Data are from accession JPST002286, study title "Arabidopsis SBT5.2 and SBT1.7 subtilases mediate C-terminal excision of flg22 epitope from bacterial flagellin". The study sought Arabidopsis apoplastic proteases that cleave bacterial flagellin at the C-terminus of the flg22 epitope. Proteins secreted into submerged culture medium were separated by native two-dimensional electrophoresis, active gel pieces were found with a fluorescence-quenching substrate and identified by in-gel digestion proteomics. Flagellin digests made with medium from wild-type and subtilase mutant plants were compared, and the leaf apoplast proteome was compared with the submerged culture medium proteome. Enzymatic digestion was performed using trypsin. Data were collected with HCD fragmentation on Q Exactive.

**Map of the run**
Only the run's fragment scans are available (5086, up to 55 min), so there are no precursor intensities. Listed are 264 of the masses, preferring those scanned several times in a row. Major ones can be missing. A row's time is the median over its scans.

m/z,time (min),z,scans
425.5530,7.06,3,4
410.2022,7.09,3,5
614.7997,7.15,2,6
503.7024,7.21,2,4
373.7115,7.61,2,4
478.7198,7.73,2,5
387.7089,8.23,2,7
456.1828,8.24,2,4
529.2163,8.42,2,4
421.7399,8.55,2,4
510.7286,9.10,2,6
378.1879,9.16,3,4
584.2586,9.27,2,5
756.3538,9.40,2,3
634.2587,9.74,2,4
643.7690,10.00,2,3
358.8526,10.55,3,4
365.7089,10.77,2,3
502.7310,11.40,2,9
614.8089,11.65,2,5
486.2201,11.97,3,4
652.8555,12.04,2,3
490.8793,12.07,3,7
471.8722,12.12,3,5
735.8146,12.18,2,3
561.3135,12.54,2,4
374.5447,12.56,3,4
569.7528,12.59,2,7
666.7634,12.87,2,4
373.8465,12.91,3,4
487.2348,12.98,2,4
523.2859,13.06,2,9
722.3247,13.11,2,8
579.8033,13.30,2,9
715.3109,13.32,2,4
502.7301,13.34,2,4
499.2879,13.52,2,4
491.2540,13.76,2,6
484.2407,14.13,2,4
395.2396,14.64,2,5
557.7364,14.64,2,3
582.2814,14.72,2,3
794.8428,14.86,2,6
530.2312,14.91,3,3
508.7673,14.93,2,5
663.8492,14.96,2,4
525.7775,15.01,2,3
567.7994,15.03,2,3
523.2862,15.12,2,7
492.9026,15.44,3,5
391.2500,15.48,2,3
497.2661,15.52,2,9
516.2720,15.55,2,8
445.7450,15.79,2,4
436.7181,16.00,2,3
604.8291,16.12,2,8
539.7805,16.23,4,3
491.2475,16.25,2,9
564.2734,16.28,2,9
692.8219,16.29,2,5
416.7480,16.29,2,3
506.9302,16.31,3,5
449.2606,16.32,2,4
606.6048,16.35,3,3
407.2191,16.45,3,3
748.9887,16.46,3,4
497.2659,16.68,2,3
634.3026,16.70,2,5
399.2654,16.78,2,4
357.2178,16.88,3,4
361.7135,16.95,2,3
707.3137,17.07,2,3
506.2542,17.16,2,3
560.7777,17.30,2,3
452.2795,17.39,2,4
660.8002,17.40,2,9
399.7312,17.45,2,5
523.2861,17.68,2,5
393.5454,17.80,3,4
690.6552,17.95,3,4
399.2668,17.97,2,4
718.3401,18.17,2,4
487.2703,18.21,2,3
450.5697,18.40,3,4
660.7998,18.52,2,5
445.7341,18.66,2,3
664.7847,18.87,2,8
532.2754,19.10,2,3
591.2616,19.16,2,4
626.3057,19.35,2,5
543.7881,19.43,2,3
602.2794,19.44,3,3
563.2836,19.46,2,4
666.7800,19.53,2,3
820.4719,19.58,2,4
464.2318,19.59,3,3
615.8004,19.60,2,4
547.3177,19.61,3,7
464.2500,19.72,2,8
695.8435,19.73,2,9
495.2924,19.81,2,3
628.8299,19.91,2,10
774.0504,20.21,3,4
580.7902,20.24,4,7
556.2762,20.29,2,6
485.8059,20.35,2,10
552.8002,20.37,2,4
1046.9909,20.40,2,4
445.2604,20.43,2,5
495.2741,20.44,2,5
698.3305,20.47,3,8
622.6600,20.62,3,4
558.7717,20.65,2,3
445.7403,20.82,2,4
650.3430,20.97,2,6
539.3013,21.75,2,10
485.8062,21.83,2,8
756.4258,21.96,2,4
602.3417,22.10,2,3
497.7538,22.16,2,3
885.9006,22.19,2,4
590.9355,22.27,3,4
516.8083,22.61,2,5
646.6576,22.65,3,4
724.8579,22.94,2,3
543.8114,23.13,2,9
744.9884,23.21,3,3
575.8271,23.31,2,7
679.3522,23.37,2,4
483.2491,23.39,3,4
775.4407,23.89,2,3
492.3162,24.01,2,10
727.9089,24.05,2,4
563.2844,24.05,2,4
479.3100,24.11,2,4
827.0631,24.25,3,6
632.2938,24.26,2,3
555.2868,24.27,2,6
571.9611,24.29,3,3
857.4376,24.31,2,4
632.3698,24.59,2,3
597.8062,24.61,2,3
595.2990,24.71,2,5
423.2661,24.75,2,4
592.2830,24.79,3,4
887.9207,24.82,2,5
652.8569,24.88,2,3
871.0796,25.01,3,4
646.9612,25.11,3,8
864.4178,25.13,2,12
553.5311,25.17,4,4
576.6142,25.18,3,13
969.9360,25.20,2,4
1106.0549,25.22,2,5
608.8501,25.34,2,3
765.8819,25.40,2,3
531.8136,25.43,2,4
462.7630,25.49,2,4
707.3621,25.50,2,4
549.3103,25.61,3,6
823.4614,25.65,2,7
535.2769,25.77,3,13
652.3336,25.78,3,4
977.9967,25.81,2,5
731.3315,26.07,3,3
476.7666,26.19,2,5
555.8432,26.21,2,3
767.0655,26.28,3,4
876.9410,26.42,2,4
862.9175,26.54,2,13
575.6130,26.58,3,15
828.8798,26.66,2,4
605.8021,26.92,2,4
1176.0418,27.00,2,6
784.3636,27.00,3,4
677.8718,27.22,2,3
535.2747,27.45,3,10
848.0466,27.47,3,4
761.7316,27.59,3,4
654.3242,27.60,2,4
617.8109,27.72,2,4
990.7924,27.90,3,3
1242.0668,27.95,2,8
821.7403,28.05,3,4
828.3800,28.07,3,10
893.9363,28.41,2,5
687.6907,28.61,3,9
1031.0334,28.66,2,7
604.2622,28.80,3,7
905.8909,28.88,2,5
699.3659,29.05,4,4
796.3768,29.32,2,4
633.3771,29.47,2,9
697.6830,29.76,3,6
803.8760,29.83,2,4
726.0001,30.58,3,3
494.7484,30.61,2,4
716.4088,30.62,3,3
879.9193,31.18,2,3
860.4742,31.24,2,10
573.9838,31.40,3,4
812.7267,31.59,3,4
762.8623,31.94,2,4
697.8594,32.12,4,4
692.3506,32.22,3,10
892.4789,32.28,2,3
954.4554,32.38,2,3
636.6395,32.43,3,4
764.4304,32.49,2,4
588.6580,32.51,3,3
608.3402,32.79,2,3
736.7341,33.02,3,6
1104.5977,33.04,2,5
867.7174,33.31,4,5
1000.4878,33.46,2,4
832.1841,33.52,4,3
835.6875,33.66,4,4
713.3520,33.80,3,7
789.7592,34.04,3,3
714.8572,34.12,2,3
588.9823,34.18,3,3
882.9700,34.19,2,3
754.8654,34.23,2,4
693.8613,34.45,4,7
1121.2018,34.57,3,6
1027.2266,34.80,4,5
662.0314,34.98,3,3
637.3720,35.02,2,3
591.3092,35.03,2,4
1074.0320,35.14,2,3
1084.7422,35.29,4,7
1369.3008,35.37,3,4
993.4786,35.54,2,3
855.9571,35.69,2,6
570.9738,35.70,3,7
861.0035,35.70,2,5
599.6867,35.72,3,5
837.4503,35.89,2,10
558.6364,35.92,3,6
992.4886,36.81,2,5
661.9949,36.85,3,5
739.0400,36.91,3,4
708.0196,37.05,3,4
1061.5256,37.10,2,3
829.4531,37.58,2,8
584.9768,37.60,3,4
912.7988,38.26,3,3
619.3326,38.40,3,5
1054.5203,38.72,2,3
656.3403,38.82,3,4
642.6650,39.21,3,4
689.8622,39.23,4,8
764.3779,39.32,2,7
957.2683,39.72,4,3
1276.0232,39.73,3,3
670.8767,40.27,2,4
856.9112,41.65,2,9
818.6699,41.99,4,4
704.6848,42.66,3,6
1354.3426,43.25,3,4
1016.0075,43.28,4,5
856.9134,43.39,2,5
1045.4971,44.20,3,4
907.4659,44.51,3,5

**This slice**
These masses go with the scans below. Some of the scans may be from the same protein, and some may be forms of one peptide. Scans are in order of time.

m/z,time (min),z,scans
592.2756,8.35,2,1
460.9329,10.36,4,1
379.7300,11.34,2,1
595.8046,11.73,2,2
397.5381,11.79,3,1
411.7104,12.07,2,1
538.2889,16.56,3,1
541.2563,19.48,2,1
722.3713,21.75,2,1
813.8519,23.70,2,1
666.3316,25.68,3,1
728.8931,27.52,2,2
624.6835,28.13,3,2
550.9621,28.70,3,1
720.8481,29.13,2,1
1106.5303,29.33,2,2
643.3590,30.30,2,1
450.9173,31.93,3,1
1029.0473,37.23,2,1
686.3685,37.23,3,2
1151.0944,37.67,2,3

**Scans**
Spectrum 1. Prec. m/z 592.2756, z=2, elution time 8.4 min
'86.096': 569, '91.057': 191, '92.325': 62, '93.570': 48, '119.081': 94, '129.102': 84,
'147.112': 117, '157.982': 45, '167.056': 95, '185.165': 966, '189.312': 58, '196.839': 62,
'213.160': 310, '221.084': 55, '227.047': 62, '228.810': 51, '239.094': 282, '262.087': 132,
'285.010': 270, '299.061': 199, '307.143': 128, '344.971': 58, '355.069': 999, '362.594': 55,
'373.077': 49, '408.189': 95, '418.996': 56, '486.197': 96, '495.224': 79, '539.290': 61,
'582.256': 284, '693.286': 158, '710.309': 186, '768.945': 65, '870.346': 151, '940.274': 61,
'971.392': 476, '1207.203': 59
Sequence: LVTC[Carbamidomethyl]QSSTC[Carbamidomethyl]K - 99%
From: Eukaryotic aspartyl protease family protein (At5g19110, A0A1P8BDM1, Arabidopsis thaliana)
Annotation:
86.096 L/I immonium
129.102 y1-H2O
147.112 y1
185.165 a2
213.160 b2
262.087 internal-TC[Carbamidomethyl]
307.143 y2
408.189 y3
486.197 y8²⁺
495.224 y4
582.256 y5
693.286 y6-NH3
710.309 y6
870.346 y7
971.392 y8

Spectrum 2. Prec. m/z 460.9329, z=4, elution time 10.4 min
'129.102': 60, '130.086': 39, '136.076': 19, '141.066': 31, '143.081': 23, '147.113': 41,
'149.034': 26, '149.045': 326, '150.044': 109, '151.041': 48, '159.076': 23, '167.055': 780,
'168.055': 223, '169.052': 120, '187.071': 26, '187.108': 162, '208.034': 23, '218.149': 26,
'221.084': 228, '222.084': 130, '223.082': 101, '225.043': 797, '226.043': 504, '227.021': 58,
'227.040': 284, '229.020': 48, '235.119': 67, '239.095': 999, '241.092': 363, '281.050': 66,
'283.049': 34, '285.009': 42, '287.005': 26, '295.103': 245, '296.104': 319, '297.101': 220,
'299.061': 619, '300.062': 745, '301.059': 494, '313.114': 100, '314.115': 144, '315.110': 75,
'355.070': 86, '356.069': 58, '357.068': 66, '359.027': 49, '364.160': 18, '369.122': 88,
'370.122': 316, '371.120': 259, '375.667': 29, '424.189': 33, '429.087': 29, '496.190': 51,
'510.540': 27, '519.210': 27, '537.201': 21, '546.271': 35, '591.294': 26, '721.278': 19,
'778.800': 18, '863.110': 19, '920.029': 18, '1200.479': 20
Sequence: none found

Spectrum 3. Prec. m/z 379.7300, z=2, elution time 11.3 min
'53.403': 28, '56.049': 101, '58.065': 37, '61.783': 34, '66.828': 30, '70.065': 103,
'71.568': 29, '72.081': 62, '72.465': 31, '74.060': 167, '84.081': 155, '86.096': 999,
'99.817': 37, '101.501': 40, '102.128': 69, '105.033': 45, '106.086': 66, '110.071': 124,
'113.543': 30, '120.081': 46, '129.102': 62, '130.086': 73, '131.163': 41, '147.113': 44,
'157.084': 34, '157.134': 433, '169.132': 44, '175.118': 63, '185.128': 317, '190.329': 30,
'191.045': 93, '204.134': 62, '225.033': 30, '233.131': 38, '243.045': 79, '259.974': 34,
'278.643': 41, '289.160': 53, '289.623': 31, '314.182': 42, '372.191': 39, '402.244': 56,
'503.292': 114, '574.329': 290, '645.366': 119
Sequence: LAATLNR - 99%
From: Endonuclease 4 (ENDO4, F4JJL0, Arabidopsis thaliana) (or a close relative)
Annotation:
74.060 T immonium
86.096 L/I immonium
157.134 a2
175.118 y1
185.128 b2
289.160 y2
314.182 y6-H2O²⁺
402.244 y3
503.292 y4
574.329 y5
645.366 y6

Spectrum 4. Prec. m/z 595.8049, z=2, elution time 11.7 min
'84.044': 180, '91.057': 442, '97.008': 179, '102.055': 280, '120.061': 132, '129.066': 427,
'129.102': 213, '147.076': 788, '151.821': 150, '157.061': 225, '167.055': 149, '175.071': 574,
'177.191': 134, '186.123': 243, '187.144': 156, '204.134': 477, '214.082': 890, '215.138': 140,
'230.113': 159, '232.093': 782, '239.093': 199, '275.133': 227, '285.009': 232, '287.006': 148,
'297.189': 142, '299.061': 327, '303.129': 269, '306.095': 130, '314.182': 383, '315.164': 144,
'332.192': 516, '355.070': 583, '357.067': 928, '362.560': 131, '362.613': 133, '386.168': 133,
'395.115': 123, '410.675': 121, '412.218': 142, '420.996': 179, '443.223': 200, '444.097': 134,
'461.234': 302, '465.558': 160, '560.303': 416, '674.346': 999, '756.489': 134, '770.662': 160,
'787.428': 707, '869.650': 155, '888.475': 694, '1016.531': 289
Sequence: SSGATLNVEQGK - 99%
From: hypothetical protein (AXX17_At1g70610, A0A178WJJ9, Arabidopsis thaliana)
Annotation:
84.044 E-H2O immonium
102.055 E immonium
129.066 internal-GA
129.102 y1-H2O
147.076 a2
157.061 b2-H2O
175.071 b2
186.123 y2-H2O
187.144 internal-TL-CO
204.134 y2
214.082 b3-H2O
215.138 internal-TL
230.113 internal-GAT
232.093 b3
275.133 a4
303.129 b4
314.182 y3-H2O
315.164 y3-NH3
332.192 y3
386.168 b5-H2O
443.223 y4-H2O
461.234 y4
560.303 y5
674.346 y6
787.428 y7
888.475 y8
1016.531 y10

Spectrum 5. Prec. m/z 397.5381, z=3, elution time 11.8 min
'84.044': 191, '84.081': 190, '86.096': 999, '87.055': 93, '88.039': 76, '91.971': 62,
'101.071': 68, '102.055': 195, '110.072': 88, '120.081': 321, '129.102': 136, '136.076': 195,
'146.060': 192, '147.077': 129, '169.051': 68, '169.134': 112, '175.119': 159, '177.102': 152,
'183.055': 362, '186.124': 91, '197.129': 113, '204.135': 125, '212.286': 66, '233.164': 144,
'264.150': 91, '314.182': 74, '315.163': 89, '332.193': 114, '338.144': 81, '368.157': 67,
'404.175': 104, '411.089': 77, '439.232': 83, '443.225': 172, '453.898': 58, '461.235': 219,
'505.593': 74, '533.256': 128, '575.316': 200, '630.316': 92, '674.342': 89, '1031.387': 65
The same neutral mass as scan 4, in a different charge state and at about the same time. The peaks in common include that scan's y2, y3, y4 and y6.
Sequence: SSGATLNVEQGK - 90%
From: hypothetical protein (AXX17_At1g70610, A0A178WJJ9, Arabidopsis thaliana)
Annotation:
84.044 E-H2O immonium
84.081 K-NH3 immonium
86.096 L/I immonium
87.055 N immonium
101.071 Q immonium
102.055 E immonium
129.102 y1-H2O
147.077 a2
186.124 y2-H2O
204.135 y2
314.182 y3-H2O
315.163 y3-NH3
332.193 y3
404.175 b5
443.225 y4-H2O
461.235 y4
674.342 y6

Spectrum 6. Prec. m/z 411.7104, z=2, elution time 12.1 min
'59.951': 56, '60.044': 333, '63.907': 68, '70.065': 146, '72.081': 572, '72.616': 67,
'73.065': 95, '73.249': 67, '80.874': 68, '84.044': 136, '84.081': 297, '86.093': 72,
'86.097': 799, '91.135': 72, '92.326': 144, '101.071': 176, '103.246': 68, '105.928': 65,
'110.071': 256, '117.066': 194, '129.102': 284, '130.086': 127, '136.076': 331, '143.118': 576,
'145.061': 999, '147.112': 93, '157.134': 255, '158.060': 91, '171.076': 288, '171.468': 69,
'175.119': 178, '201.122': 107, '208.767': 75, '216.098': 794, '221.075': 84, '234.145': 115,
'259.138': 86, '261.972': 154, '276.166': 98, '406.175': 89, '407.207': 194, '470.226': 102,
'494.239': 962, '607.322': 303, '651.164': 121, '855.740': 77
Sequence: SGALSMTR - 99%
From: Lectin-like protein At3g16530 (At3g16530, Q9LK72, Arabidopsis thaliana) (or a close relative)
Annotation:
60.044 a1
86.097 L/I immonium
117.066 a2
145.061 b2
175.119 y1
201.122 internal-LS
216.098 b3
259.138 y2-NH3
276.166 y2
407.207 y3
494.239 y4
607.322 y5

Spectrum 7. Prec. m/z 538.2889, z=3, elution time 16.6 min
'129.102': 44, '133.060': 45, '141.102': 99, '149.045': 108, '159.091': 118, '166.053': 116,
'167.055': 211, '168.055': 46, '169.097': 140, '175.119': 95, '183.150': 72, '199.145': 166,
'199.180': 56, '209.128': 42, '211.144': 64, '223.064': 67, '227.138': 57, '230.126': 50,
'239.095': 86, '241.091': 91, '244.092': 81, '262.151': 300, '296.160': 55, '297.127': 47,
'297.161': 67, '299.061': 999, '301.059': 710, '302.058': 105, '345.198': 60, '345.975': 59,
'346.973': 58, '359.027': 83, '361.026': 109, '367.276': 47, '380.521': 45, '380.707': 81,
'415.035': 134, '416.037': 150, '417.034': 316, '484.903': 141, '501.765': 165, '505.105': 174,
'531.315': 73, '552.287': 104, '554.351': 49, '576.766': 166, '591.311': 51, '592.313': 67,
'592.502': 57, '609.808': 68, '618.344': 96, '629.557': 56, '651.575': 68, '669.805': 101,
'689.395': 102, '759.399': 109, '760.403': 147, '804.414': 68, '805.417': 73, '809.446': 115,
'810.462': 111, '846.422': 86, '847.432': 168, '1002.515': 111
Sequence: APLIDTPTDTGEVKR - 99%
From: Serine carboxypeptidase-like 11 (SCPL11, Q2V465, Arabidopsis thaliana)
Annotation:
141.102 a2
169.097 b2
175.119 y1
345.198 y6²⁺
501.765 y9²⁺
531.315 y4
552.287 y10²⁺
609.808 y11²⁺
689.395 y6
804.414 y7
809.446 b8
1002.515 y9

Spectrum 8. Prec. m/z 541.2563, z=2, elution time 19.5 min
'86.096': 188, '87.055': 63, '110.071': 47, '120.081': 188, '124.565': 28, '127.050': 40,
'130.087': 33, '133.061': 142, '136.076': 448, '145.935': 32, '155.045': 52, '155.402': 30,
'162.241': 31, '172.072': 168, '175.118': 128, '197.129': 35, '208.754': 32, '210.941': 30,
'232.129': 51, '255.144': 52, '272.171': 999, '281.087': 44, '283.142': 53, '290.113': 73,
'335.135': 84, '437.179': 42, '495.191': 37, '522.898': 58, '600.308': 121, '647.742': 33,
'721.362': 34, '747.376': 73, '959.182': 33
Sequence: GNYFNVDPR - 99%
From: Serine carboxypeptidase-like 11 (SCPL11, Q2V465, Arabidopsis thaliana) (or a close relative)
Annotation:
87.055 N immonium
120.081 F immonium
136.076 Y immonium
155.045 b2-NH3
172.072 b2
175.118 y1
255.144 y2-NH3
272.171 y2
335.135 b3
600.308 y5
747.376 y6

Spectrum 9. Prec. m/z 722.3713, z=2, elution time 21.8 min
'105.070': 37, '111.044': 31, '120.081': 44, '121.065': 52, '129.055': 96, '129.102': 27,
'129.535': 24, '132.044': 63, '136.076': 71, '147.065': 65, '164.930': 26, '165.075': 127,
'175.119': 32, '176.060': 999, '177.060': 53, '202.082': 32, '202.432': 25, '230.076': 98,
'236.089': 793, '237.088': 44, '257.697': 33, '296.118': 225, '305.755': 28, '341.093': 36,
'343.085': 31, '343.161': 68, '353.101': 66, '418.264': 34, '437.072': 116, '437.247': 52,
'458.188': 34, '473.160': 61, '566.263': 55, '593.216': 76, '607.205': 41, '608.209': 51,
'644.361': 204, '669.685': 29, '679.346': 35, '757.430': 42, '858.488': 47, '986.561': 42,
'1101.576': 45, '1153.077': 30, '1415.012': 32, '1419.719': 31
Sequence: NDLDQTIPEGLTK - 90%
From: MDIS1-interacting receptor like kinase 2 (MIK2, Q8VZG8, Arabidopsis thaliana)
Annotation:
129.102 y1-H2O
202.082 a2
230.076 b2
343.161 b3
418.264 y4
458.188 b4
644.361 y6
858.488 y8
986.561 y9
1101.576 y10

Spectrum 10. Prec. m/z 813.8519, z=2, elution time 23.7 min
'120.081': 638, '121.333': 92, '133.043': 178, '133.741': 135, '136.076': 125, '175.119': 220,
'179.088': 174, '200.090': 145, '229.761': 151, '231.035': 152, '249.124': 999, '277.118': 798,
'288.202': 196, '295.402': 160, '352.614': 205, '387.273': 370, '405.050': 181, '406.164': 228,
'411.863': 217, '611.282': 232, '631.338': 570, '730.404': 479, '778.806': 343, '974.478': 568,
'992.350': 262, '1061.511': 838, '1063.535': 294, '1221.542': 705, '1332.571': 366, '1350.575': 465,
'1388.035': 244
Sequence: FEEC[Carbamidomethyl]SDEVEDVLR - 99%
From: Serine carboxypeptidase-like 50 (SCPL50, Q9M9Q6, Arabidopsis thaliana)
Annotation:
120.081 F immonium
133.043 C(cam) immonium
175.119 y1
249.124 a2
277.118 b2
288.202 y2
387.273 y3
406.164 b3
611.282 y10²⁺
631.338 y5
730.404 y6
974.478 y8
1061.511 y9
1221.542 y10
1332.571 y11-H2O
1350.575 y11

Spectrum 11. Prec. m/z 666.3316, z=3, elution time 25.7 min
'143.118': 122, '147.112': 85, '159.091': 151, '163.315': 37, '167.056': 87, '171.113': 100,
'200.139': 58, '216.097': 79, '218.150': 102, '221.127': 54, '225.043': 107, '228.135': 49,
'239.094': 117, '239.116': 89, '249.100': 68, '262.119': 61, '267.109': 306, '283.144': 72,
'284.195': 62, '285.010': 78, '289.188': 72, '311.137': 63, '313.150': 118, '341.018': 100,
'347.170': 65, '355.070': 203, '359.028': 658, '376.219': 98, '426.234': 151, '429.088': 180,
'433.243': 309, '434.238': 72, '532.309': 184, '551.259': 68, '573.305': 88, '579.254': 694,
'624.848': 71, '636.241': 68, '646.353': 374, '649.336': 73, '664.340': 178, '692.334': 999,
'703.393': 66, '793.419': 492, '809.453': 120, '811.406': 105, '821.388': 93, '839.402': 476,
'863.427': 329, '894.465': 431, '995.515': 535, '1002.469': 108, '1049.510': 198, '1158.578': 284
Sequence: HEPTNLFYTTFNVGSAAK - 99%
From: Eukaryotic aspartyl protease family protein (At5g19110, A0A1P8BDM1, Arabidopsis thaliana)
Annotation:
147.112 y1
200.139 y2-H2O
216.097 internal-TN
218.150 y2
228.135 internal-NL
239.116 a2
249.100 b2-H2O
262.119 internal-FN
267.109 b2
283.144 internal-FY-CO
289.188 y3
311.137 internal-FY
313.150 internal-PTN
376.219 y4
426.234 internal-PTNL
433.243 y5
532.309 y6
551.259 a5
573.305 internal-PTNLF
579.254 b5
646.353 y7
664.340 a6
692.334 b6
793.419 y8
811.406 a7
821.388 b7-H2O
839.402 b7
894.465 y9
995.515 y10
1002.469 b8
1158.578 y11

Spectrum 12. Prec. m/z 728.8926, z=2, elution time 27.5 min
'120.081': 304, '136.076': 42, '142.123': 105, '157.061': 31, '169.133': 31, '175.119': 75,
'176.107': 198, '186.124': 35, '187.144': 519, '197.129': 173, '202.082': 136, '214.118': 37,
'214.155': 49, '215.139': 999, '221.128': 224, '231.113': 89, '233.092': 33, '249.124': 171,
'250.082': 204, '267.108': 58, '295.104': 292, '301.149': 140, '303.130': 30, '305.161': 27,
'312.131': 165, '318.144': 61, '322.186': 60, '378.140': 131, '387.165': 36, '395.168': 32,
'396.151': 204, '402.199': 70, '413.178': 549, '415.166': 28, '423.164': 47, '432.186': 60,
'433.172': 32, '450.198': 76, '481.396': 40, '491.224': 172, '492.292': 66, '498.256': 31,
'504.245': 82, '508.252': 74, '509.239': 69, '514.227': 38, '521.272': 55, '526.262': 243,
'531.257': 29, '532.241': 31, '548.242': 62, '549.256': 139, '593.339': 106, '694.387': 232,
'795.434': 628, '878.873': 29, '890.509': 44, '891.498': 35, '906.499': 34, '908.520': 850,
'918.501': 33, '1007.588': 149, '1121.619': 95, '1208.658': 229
Sequence: FTSNVLTTTGIFR - 99%
From: hypothetical protein (AXX17_At1g70610, A0A178WJJ9, Arabidopsis thaliana)
Annotation:
120.081 F immonium
175.119 y1
186.124 internal-NV-CO
187.144 internal-LT-CO
197.129 internal-LT-H2O
202.082 internal-SN
214.118 internal-NV
215.139 internal-LT
221.128 a2
231.113 b2-H2O
249.124 b2
301.149 internal-SNV
303.130 internal-TSN
305.161 y2-NH3
318.144 b3-H2O
322.186 y2
402.199 internal-TSNV
432.186 b4-H2O
433.172 b4-NH3
450.198 b4
492.292 y4
531.257 b5-H2O
532.241 b5-NH3
593.339 y5
694.387 y6
795.434 y7
890.509 y8-H2O
891.498 y8-NH3
908.520 y8
1007.588 y9
1121.619 y10
1208.658 y11

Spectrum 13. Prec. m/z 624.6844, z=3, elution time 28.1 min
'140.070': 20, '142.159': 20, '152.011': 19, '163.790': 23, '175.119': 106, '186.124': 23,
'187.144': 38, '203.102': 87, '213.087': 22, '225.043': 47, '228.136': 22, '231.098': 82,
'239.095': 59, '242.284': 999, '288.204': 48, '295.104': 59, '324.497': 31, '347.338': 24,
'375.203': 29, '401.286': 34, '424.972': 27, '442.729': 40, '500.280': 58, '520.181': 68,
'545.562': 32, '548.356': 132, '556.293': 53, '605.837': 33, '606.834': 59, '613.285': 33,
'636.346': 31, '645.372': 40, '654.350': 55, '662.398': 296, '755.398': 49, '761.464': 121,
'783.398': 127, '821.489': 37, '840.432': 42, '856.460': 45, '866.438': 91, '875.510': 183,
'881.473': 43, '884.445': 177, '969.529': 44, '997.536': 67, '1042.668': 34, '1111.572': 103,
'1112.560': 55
Sequence: LPSGQQATTLLELMTIR - 90%
From: hypothetical protein (AT9943_LOCUS8535, A0A7G2EHB5, Arabidopsis thaliana)
Annotation:
175.119 y1
186.124 y3-H2O²⁺
288.204 y2
783.398 b8
866.438 b9-H2O
875.510 y7
884.445 b9
997.536 b10

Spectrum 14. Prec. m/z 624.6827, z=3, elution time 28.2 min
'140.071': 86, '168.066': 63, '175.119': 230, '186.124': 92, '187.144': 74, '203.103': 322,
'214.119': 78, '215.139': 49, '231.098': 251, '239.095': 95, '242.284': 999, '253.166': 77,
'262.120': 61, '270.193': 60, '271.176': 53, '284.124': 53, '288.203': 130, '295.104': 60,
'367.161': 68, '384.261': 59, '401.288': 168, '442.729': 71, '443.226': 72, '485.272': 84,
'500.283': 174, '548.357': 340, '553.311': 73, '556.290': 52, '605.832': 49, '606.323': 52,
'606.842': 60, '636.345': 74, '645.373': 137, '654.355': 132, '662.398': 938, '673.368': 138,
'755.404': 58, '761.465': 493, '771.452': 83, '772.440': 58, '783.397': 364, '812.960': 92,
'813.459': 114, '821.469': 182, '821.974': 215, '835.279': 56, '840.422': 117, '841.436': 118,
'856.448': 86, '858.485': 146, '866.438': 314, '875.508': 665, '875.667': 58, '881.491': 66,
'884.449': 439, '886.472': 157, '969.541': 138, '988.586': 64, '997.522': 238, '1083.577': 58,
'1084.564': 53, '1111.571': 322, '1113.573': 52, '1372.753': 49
The same precursor as scan 13 and at about the same time. Shared peaks include scan 13's b8, b9, b10, y1, y2 and y7.
Sequence: LPSGQQATTLLELMTIR - 90%
From: hypothetical protein (AT9943_LOCUS8535, A0A7G2EHB5, Arabidopsis thaliana)
Annotation:
175.119 y1
186.124 y3-H2O²⁺
270.193 y2-H2O
271.176 y2-NH3
288.203 y2
755.404 a8
783.397 b8
856.448 a9
858.485 y7-NH3
866.438 b9-H2O
875.508 y7
884.449 b9
969.541 a10
988.586 y8
997.522 b10
1372.753 y12-NH3

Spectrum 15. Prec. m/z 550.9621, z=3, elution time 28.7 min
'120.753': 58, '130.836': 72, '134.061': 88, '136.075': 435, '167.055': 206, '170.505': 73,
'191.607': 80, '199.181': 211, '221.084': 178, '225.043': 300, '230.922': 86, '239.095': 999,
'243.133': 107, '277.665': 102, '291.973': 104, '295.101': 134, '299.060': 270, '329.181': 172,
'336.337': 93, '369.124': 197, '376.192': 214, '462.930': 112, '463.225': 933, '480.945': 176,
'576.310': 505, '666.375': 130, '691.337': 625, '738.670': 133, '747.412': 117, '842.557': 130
Sequence: LLTNLEYLDLSSNR - 90%
From: MDIS1-interacting receptor like kinase 2 (MIK2, Q8VZG8, Arabidopsis thaliana)
Annotation:
136.075 Y immonium
199.181 a2
243.133 internal-LE
329.181 internal-LTN
376.192 y3
463.225 y4
576.310 y5
666.375 b6-H2O
691.337 y6

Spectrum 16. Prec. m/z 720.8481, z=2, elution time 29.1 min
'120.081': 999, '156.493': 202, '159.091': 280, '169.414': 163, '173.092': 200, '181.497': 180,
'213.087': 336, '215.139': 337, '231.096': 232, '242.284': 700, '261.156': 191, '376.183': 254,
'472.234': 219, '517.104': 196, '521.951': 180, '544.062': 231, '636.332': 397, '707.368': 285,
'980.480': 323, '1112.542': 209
Sequence: ETVMC[Carbamidomethyl]LAFIDGGK - 99%
From: Eukaryotic aspartyl protease family protein (At5g19110, A0A1P8BDM1, Arabidopsis thaliana)
Annotation:
120.081 F immonium
213.087 b2-H2O
231.096 b2
261.156 y3
376.183 y4
472.234 y5-NH3
636.332 y6
707.368 y7
980.480 y9

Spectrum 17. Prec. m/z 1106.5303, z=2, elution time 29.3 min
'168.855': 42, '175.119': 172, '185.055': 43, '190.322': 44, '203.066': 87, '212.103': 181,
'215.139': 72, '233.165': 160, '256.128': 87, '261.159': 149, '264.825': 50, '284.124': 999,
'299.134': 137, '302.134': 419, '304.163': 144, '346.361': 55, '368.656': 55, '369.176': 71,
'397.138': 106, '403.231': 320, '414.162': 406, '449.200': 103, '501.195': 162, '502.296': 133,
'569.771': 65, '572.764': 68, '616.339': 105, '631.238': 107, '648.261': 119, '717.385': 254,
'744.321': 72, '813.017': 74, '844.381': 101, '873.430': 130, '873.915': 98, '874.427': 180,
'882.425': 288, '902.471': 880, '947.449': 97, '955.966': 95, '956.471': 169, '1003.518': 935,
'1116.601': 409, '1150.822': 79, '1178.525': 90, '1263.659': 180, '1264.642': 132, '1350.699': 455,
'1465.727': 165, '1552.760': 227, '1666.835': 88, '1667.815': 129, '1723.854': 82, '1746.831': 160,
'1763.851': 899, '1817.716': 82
Sequence: DSVFPNSDSFLTGQTNVVER - 99%
From: Glycerophosphodiester phosphodiesterase GDPDL1 (GDPDL1, Q7Y208, Arabidopsis thaliana)
Annotation:
175.119 y1
185.055 b2-H2O
203.066 b2
212.103 internal-PN
215.139 internal-LT
233.165 internal-FL-CO
261.159 internal-FL
284.124 b3-H2O
299.134 internal-PNS
302.134 b3
304.163 y2
403.231 y3
414.162 internal-PNSD
449.200 b4
501.195 internal-PNSDS
502.296 y4
616.339 y5
648.261 internal-PNSDSF
717.385 y6
873.430 y16-H2O²⁺
873.915 y16-NH3²⁺
882.425 y16²⁺
902.471 y8
947.449 y17-NH3²⁺
955.966 y17²⁺
956.471 y17²⁺ M+1
1003.518 y9
1116.601 y10
1263.659 y11
1350.699 y12
1465.727 y13
1552.760 y14
1746.831 y16-NH3
1763.851 y16

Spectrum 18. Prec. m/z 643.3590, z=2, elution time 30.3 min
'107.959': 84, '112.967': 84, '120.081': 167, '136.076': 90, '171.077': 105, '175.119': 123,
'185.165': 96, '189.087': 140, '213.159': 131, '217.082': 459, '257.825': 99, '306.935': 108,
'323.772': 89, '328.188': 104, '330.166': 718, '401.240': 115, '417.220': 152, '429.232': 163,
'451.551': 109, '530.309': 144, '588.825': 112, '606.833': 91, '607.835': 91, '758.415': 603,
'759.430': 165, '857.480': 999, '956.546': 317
Sequence: TDLVVDLLNQR - 99%
From: Serine carboxypeptidase-like 50 (SCPL50, Q9M9Q6, Arabidopsis thaliana)
Annotation:
175.119 y1
185.165 internal-LV-CO
189.087 a2
213.159 internal-LV
217.082 b2
328.188 internal-DLV
330.166 b3
401.240 a4
417.220 y3
429.232 b4
530.309 y4
758.415 y6
857.480 y7
956.546 y8

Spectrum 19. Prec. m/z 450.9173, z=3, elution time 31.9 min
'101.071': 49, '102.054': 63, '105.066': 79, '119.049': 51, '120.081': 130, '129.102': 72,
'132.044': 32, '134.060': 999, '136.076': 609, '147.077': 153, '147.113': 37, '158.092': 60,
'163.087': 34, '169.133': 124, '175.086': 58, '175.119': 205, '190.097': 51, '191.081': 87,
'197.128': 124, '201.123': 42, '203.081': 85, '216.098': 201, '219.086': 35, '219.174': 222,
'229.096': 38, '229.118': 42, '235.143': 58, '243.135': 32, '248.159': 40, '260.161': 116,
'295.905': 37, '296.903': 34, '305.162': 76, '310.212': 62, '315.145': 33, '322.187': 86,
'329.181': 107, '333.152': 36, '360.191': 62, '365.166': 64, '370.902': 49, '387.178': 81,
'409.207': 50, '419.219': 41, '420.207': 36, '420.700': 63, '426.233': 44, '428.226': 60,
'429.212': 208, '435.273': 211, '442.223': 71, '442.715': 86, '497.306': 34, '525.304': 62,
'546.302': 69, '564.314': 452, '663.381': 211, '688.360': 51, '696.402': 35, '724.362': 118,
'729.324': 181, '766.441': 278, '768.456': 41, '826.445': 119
Sequence: SQLPVYVELFR - 99%
From: Glycerophosphodiester phosphodiesterase GDPDL1 (GDPDL1, Q7Y208, Arabidopsis thaliana)
Annotation:
101.071 Q immonium
102.054 E immonium
120.081 F immonium
136.076 Y immonium
158.092 y1-NH3
175.119 y1
216.098 b2
305.162 y2-NH3
310.212 internal-LPV
322.187 y2
329.181 b3
360.191 internal-PVY
409.207 b4-NH3
426.233 b4
435.273 y3
497.306 a5
525.304 b5
546.302 y4-H2O
564.314 y4
663.381 y5
688.360 b6
826.445 y6

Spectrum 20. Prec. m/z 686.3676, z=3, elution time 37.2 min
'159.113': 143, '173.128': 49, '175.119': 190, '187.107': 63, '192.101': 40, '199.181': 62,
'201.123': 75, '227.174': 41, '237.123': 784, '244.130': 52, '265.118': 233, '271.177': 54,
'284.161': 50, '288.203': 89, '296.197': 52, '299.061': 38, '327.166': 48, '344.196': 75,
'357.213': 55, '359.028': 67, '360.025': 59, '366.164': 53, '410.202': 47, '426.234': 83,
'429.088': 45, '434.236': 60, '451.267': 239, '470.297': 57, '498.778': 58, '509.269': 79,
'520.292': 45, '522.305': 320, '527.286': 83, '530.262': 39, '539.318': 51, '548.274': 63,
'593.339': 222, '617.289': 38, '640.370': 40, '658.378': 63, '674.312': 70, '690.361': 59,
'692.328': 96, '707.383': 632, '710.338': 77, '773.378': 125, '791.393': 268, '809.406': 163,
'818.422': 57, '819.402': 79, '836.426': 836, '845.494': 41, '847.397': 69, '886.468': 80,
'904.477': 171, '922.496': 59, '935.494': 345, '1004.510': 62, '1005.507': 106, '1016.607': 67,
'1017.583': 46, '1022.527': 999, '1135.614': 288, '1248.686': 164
Sequence: TYTSLSGVLISVENAAYLR - 99%
From: Glycerophosphodiester phosphodiesterase GDPDL1 (GDPDL1, Q7Y208, Arabidopsis thaliana)
Annotation:
159.113 internal-SV-CO
173.128 internal-SL-CO
175.119 y1
187.107 internal-SV
199.181 internal-LI-CO
201.123 internal-SL
227.174 internal-LI
237.123 a2
244.130 internal-SGV
265.118 b2
271.177 y2-NH3
288.203 y2
357.213 internal-LSGV
366.164 b3
410.202 y7-NH3²⁺
434.236 y3-NH3
451.267 y3
522.305 y4
548.274 b5-H2O
593.339 y5
690.361 y6-NH3
692.328 b7-H2O
707.383 y6
710.338 b7
791.393 b8-H2O
809.406 b8
818.422 y7-H2O
819.402 y7-NH3
836.426 y7
904.477 b9-H2O
922.496 b9
935.494 y8
1004.510 y9-H2O
1005.507 y9-NH3
1022.527 y9
1135.614 y10
1248.686 y11

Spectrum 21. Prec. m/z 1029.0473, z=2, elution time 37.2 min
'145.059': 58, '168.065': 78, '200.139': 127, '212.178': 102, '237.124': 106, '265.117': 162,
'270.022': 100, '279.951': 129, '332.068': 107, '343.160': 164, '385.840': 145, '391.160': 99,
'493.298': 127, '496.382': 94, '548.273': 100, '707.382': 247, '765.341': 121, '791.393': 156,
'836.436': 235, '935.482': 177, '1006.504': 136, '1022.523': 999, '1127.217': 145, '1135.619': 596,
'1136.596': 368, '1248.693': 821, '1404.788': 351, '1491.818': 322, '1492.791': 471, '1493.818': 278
The same neutral mass as scan 20, in a different charge state and at about the same time. The peaks in common include that scan's b2, y6, y7, y8, y9, y10 and y11.
Sequence: TYTSLSGVLISVENAAYLR - 99%
From: Glycerophosphodiester phosphodiesterase GDPDL1 (GDPDL1, Q7Y208, Arabidopsis thaliana)
Annotation:
145.059 internal-SG
237.124 a2
265.117 b2
343.160 internal-VEN
548.273 b5-H2O
707.382 y6
791.393 b8-H2O
836.436 y7
935.482 y8
1022.523 y9
1135.619 y10
1248.693 y11
1404.788 y13
1491.818 y14

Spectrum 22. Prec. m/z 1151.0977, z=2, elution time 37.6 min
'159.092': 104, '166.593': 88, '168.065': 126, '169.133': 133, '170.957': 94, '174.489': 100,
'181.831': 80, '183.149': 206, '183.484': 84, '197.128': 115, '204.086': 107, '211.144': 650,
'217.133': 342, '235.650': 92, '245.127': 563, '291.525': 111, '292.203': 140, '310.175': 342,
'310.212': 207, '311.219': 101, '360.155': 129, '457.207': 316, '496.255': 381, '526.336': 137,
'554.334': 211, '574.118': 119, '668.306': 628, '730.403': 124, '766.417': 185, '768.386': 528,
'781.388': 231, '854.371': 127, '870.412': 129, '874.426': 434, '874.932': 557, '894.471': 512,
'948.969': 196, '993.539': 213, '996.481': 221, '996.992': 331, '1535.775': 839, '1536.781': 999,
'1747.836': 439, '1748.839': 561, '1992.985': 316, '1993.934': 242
Sequence: IPVPFPDPAGDTTVLIGDWYK - 99%
From: hypothetical protein (AXX17_At1g70610, A0A178WJJ9, Arabidopsis thaliana)
Annotation:
159.092 W immonium
169.133 internal-PV-CO
183.149 a2
197.128 internal-PV
211.144 b2
217.133 internal-PF-CO
245.127 internal-PF
292.203 b3-H2O
310.175 y2
310.212 b3
360.155 internal-FPD
457.207 internal-PFPD
496.255 y3
526.336 a5
554.334 b5
668.306 y5
766.417 b7
768.386 y14²⁺
781.388 y6
874.426 y16²⁺
874.932 y16²⁺ M+1
894.471 y7
993.539 y8
996.481 y18²⁺
1535.775 y14
1536.781 y14 M+1
1747.836 y16
1748.839 y16 M+1

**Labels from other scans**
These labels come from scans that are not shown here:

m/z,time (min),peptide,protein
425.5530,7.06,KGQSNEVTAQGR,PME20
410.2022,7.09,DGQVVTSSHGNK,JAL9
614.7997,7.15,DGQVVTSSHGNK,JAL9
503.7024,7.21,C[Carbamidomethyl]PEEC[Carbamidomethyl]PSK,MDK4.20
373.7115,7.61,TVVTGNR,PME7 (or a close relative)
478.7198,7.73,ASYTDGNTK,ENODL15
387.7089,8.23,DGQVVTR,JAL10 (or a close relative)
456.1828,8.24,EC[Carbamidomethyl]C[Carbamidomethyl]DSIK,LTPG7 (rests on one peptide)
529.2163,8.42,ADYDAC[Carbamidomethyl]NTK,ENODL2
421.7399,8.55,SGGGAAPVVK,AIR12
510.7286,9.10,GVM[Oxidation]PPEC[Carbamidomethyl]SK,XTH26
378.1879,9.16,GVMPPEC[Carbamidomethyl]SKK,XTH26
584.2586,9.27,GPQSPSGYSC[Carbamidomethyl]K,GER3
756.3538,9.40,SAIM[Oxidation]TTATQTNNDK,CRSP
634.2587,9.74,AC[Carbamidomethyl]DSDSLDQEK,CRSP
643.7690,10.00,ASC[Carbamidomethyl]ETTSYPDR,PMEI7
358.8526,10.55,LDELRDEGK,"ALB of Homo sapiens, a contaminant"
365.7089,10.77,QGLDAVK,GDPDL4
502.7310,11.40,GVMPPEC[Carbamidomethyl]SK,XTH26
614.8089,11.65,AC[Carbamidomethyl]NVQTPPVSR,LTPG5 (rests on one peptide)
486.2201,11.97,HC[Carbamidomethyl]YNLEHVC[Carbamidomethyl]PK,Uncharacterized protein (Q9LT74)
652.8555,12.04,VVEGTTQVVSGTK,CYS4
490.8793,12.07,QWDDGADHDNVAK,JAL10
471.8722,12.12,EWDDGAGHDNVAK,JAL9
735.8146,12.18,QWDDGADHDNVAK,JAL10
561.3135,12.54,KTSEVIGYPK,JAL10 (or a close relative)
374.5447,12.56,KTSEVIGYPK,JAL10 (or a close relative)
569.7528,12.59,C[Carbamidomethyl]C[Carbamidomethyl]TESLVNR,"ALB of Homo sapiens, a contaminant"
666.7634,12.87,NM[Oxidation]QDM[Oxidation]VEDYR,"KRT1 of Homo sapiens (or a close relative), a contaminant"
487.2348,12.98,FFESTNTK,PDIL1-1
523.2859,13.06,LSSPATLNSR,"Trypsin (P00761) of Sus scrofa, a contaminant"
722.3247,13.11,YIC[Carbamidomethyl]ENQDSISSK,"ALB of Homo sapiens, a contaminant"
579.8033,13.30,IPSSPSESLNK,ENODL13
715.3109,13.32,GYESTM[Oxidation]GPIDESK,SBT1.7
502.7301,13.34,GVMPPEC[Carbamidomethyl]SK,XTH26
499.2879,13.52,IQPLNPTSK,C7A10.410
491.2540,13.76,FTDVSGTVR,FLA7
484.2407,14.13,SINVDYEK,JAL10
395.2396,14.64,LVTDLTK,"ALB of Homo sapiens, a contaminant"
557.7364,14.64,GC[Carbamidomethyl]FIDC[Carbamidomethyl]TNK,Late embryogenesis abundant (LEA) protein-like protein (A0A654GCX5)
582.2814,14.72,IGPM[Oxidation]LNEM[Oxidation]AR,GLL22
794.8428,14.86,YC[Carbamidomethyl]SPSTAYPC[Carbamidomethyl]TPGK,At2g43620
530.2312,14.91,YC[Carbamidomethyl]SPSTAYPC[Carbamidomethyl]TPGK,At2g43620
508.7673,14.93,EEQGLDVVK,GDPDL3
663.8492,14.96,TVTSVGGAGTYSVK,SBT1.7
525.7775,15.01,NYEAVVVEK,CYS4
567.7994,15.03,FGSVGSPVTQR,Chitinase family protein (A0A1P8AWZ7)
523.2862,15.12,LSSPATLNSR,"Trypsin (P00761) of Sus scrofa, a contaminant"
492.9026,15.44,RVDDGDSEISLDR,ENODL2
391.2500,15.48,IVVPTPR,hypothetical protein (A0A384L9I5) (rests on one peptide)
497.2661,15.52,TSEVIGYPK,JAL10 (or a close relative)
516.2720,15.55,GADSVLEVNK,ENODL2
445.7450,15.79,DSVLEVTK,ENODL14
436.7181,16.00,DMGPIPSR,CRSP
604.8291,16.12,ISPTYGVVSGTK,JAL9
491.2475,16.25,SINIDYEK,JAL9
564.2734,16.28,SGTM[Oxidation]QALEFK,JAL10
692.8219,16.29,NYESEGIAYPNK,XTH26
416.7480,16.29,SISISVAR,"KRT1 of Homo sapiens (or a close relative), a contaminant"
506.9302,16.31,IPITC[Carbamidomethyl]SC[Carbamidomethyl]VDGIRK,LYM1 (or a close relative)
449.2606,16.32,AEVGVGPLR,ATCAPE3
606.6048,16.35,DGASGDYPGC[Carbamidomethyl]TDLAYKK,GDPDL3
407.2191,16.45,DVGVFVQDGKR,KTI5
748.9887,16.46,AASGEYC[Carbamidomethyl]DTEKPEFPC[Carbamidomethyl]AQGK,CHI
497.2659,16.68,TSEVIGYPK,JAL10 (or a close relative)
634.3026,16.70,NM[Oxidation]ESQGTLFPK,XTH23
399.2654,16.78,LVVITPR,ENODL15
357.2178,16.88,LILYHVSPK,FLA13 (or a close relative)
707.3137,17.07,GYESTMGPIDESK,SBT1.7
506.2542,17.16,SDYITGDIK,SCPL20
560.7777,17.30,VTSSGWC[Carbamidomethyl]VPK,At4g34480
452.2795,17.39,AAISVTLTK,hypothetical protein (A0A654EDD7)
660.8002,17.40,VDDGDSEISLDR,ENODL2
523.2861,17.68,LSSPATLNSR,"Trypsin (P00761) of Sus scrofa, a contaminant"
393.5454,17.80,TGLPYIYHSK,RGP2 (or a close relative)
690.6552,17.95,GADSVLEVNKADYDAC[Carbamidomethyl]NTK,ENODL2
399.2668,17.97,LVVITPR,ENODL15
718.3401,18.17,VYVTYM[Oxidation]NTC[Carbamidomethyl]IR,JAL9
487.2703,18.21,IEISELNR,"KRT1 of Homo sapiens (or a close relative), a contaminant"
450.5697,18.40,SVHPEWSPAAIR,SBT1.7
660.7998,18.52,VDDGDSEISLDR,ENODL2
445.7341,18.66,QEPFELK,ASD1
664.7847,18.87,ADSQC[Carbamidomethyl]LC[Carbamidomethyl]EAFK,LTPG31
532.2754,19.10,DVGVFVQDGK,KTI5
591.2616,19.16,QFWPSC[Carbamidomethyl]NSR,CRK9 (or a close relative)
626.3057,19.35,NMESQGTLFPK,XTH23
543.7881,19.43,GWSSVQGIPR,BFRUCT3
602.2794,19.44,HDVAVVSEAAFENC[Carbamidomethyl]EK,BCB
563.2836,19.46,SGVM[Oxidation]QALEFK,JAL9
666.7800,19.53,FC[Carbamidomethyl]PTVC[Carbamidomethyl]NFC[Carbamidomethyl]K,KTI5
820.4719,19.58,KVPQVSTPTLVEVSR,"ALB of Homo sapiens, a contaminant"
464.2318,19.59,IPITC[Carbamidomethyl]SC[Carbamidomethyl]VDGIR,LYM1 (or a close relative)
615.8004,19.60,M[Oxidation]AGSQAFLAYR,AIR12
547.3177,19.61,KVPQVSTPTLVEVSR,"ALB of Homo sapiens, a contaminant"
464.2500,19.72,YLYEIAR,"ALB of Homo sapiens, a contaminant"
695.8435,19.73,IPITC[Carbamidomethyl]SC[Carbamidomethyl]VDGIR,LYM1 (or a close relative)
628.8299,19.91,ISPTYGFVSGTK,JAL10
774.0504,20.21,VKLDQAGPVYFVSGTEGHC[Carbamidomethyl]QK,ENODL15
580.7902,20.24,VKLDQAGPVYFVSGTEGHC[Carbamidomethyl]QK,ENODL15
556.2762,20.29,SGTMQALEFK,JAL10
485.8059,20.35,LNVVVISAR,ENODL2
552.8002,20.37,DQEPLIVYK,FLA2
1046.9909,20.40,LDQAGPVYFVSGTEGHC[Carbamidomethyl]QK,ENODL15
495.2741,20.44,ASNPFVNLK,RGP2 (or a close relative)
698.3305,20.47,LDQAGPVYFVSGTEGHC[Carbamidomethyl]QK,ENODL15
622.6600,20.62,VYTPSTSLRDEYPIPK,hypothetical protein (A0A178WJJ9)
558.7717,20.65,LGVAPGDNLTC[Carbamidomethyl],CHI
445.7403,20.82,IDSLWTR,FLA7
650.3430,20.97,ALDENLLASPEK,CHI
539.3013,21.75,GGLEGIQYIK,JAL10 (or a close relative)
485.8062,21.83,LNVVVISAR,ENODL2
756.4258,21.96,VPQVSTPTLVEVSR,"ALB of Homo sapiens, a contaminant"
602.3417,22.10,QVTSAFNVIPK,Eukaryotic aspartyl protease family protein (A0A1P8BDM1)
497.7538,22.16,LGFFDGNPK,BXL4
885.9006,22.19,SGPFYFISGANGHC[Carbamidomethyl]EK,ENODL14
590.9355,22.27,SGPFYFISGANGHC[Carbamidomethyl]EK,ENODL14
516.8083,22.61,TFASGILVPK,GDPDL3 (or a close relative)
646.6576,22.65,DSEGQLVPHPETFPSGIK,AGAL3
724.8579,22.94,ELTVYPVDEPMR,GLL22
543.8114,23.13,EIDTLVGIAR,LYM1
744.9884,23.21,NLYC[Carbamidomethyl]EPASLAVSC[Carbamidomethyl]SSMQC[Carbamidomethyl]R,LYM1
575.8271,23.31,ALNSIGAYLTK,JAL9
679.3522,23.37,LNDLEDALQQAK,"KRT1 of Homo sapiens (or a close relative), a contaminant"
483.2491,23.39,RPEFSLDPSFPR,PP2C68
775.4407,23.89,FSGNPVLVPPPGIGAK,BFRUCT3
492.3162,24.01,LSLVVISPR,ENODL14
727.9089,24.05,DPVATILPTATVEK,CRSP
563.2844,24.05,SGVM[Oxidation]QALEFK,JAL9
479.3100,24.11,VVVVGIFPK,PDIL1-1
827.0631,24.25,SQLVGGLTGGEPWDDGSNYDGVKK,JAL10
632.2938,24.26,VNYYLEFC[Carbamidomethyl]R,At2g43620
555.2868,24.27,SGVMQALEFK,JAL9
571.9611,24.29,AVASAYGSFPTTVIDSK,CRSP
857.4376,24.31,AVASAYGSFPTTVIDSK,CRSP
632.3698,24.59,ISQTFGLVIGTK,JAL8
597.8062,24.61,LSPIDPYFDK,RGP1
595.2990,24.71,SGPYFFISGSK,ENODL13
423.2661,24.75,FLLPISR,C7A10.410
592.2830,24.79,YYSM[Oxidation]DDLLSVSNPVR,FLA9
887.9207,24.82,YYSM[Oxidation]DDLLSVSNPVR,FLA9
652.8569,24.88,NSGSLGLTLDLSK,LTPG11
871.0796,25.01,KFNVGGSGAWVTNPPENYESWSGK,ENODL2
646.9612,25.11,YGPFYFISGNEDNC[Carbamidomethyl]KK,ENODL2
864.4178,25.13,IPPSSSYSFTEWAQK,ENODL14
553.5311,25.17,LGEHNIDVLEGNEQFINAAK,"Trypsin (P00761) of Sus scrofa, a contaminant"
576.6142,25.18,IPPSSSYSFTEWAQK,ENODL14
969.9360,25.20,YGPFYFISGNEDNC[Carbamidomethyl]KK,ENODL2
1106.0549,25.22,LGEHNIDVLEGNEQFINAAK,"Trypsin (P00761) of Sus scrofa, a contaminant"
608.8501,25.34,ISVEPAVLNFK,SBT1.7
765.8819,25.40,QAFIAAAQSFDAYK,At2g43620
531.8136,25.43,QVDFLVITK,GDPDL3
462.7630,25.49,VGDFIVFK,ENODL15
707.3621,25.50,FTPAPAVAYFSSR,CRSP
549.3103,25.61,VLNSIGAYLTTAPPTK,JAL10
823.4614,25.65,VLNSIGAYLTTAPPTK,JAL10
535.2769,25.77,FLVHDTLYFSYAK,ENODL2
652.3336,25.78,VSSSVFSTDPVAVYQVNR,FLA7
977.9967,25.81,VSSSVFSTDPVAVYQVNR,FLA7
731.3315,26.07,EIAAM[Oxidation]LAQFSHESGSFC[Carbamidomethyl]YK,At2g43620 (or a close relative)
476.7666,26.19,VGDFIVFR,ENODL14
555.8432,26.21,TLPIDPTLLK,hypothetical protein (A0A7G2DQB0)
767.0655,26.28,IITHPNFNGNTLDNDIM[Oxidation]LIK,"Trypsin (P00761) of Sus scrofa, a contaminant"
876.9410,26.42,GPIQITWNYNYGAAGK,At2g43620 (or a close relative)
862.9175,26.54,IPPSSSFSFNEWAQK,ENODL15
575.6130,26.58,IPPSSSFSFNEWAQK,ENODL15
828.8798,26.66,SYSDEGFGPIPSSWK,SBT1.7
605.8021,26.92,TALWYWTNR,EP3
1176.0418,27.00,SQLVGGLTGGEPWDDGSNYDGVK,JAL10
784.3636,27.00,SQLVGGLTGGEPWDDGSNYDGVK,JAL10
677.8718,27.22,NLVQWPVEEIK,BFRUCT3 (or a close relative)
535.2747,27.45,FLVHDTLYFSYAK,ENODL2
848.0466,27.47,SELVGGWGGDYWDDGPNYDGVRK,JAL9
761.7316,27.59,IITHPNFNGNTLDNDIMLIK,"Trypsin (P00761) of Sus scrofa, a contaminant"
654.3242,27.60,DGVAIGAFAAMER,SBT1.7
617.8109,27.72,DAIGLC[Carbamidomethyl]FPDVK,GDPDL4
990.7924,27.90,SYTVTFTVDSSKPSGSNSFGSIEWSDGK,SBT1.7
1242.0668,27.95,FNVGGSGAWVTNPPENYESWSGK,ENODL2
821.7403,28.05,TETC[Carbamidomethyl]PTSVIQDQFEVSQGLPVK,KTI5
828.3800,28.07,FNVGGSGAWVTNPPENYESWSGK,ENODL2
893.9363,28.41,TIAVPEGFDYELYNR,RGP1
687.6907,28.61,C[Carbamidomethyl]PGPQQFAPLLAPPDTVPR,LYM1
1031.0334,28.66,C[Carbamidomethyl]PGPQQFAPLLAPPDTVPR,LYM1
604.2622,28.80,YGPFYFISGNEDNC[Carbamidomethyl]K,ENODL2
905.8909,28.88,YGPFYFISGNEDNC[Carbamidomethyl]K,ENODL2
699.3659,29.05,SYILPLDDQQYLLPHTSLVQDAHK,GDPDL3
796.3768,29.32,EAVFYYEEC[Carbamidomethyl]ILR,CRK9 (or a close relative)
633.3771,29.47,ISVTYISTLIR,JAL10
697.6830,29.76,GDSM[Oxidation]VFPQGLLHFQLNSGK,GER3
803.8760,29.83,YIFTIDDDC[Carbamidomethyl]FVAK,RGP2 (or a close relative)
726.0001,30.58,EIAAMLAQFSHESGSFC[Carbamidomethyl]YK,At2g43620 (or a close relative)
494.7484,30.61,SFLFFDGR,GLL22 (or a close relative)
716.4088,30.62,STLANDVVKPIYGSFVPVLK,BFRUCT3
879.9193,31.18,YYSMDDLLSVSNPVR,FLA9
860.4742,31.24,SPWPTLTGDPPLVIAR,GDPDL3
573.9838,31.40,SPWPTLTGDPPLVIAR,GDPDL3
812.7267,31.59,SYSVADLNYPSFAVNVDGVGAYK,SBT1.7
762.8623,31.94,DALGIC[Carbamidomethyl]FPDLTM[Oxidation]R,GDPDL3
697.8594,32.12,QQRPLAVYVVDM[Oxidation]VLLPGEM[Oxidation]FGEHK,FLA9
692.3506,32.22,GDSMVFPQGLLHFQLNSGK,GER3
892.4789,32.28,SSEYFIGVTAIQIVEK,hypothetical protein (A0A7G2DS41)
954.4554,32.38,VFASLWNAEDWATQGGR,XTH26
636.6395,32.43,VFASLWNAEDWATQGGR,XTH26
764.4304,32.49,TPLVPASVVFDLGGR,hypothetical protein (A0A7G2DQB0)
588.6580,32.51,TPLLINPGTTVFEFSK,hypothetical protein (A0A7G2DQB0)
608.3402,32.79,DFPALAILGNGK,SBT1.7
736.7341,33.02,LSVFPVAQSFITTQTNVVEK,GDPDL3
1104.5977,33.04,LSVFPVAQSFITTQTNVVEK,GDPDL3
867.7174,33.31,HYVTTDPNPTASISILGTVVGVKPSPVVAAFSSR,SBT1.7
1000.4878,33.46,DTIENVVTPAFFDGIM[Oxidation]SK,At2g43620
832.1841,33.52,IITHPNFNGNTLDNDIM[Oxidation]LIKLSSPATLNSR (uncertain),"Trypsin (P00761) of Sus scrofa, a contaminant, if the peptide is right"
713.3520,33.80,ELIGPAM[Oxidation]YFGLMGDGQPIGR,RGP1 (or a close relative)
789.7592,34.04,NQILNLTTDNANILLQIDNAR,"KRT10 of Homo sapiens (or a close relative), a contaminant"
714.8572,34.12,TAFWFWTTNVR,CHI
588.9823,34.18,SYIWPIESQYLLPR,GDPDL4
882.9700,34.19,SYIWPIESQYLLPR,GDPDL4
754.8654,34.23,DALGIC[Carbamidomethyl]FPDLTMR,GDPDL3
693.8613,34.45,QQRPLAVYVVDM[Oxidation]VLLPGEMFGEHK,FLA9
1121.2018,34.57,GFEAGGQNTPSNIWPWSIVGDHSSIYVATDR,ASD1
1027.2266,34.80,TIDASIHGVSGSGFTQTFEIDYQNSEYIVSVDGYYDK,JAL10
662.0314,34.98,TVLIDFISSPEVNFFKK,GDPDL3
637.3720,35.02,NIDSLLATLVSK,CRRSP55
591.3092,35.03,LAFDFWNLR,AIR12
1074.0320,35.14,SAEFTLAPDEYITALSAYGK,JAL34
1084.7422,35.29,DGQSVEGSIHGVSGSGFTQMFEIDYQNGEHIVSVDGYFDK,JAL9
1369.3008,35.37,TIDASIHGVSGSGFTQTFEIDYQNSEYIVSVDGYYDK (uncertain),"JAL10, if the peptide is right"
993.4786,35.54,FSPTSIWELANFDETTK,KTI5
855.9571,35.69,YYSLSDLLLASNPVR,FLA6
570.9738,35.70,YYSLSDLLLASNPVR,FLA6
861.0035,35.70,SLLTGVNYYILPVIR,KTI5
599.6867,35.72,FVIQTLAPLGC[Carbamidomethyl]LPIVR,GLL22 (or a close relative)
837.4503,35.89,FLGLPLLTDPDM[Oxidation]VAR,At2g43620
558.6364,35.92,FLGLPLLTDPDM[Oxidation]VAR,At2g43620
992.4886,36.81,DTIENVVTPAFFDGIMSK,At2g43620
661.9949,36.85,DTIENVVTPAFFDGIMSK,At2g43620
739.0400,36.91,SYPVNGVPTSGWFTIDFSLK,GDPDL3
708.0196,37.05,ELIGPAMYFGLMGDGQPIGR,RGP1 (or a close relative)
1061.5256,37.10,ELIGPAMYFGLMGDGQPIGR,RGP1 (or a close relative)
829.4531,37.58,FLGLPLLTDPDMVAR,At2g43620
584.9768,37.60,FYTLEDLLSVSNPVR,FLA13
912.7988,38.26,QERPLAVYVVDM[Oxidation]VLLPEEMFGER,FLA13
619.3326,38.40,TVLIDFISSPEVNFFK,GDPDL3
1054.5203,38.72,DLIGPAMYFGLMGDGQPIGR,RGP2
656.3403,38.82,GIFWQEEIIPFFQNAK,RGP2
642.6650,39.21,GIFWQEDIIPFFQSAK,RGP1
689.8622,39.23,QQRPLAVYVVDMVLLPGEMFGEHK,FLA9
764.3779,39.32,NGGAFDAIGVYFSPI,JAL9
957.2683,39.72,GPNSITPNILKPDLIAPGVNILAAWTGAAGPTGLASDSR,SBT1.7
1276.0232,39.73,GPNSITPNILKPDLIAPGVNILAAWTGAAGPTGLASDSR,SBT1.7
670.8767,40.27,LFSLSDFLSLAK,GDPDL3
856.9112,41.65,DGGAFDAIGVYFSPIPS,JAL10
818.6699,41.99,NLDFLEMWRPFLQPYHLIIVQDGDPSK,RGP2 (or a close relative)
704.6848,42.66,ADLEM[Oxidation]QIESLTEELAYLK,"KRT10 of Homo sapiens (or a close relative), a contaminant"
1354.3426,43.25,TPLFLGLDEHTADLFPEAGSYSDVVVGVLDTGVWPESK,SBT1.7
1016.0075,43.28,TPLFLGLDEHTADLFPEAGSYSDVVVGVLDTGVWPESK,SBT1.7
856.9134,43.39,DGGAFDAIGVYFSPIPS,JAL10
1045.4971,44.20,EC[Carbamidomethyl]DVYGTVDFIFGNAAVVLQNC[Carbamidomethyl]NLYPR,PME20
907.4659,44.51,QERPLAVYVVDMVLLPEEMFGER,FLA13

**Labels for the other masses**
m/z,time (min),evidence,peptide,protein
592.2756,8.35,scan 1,LVTC[Carbamidomethyl]QSSTC[Carbamidomethyl]K,Eukaryotic aspartyl protease family protein (A0A1P8BDM1)
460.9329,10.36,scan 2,not assigned,-
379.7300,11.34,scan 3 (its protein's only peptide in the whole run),LAATLNR,ENDO4 (or a close relative) (rests on one peptide)
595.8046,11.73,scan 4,SSGATLNVEQGK,hypothetical protein (A0A178WJJ9)
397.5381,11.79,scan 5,SSGATLNVEQGK,hypothetical protein (A0A178WJJ9)
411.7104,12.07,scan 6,SGALSMTR,At3g16530 (or a close relative)
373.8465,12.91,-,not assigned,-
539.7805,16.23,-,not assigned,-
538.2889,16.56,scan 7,APLIDTPTDTGEVKR,SCPL11
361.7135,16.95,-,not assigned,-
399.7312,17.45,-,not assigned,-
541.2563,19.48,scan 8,GNYFNVDPR,SCPL11 (or a close relative)
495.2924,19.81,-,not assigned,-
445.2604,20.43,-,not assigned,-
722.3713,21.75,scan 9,NDLDQTIPEGLTK,MIK2
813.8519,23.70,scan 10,FEEC[Carbamidomethyl]SDEVEDVLR,SCPL50
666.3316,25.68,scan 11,HEPTNLFYTTFNVGSAAK,Eukaryotic aspartyl protease family protein (A0A1P8BDM1)
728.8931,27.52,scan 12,FTSNVLTTTGIFR,hypothetical protein (A0A178WJJ9)
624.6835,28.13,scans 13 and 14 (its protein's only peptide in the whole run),LPSGQQATTLLELMTIR,hypothetical protein (A0A7G2EHB5) (rests on one peptide)
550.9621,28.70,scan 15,LLTNLEYLDLSSNR,MIK2
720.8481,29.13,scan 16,ETVMC[Carbamidomethyl]LAFIDGGK,Eukaryotic aspartyl protease family protein (A0A1P8BDM1)
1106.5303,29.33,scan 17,DSVFPNSDSFLTGQTNVVER,GDPDL1
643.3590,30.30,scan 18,TDLVVDLLNQR,SCPL50
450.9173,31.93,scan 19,SQLPVYVELFR,GDPDL1
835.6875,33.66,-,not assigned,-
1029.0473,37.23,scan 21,TYTSLSGVLISVENAAYLR,GDPDL1
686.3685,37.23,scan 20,TYTSLSGVLISVENAAYLR,GDPDL1
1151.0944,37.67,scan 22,IPVPFPDPAGDTTVLIGDWYK,hypothetical protein (A0A178WJJ9)

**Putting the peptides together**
- Scans 1, 11 and 16: 3 peptides of Eukaryotic aspartyl protease family protein (At5g19110, A0A1P8BDM1, Arabidopsis thaliana). These scans cover residues 69-86, 115-124 and 382-394 of its 441 residues.
- Scans 4, 5, 12 and 22: 3 peptides of hypothetical protein (AXX17_At1g70610, A0A178WJJ9, Arabidopsis thaliana). These scans cover residues 150-170, 198-209 and 280-292 of its 541 residues.
- Scans 7 and 8: 2 peptides of Serine carboxypeptidase-like 11 (SCPL11, Q2V465, Arabidopsis thaliana). These scans cover residues 136-150 and 245-253 of its 433 residues. 1 of the peptides could also come from a close relative.
- Scans 9 and 15: 2 peptides of MDIS1-interacting receptor like kinase 2 (MIK2, Q8VZG8, Arabidopsis thaliana). These scans cover residues 548-561 and 584-596 of its 1045 residues.
- Scans 10 and 18: 2 peptides of Serine carboxypeptidase-like 50 (SCPL50, Q9M9Q6, Arabidopsis thaliana). These scans cover residues 281-291 and 305-317 of its 444 residues.
- Scans 17, 19, 20 and 21: 3 peptides of Glycerophosphodiester phosphodiesterase GDPDL1 (GDPDL1, Q7Y208, Arabidopsis thaliana). These scans cover residues 494-512, 593-612 and 616-626 of its 763 residues.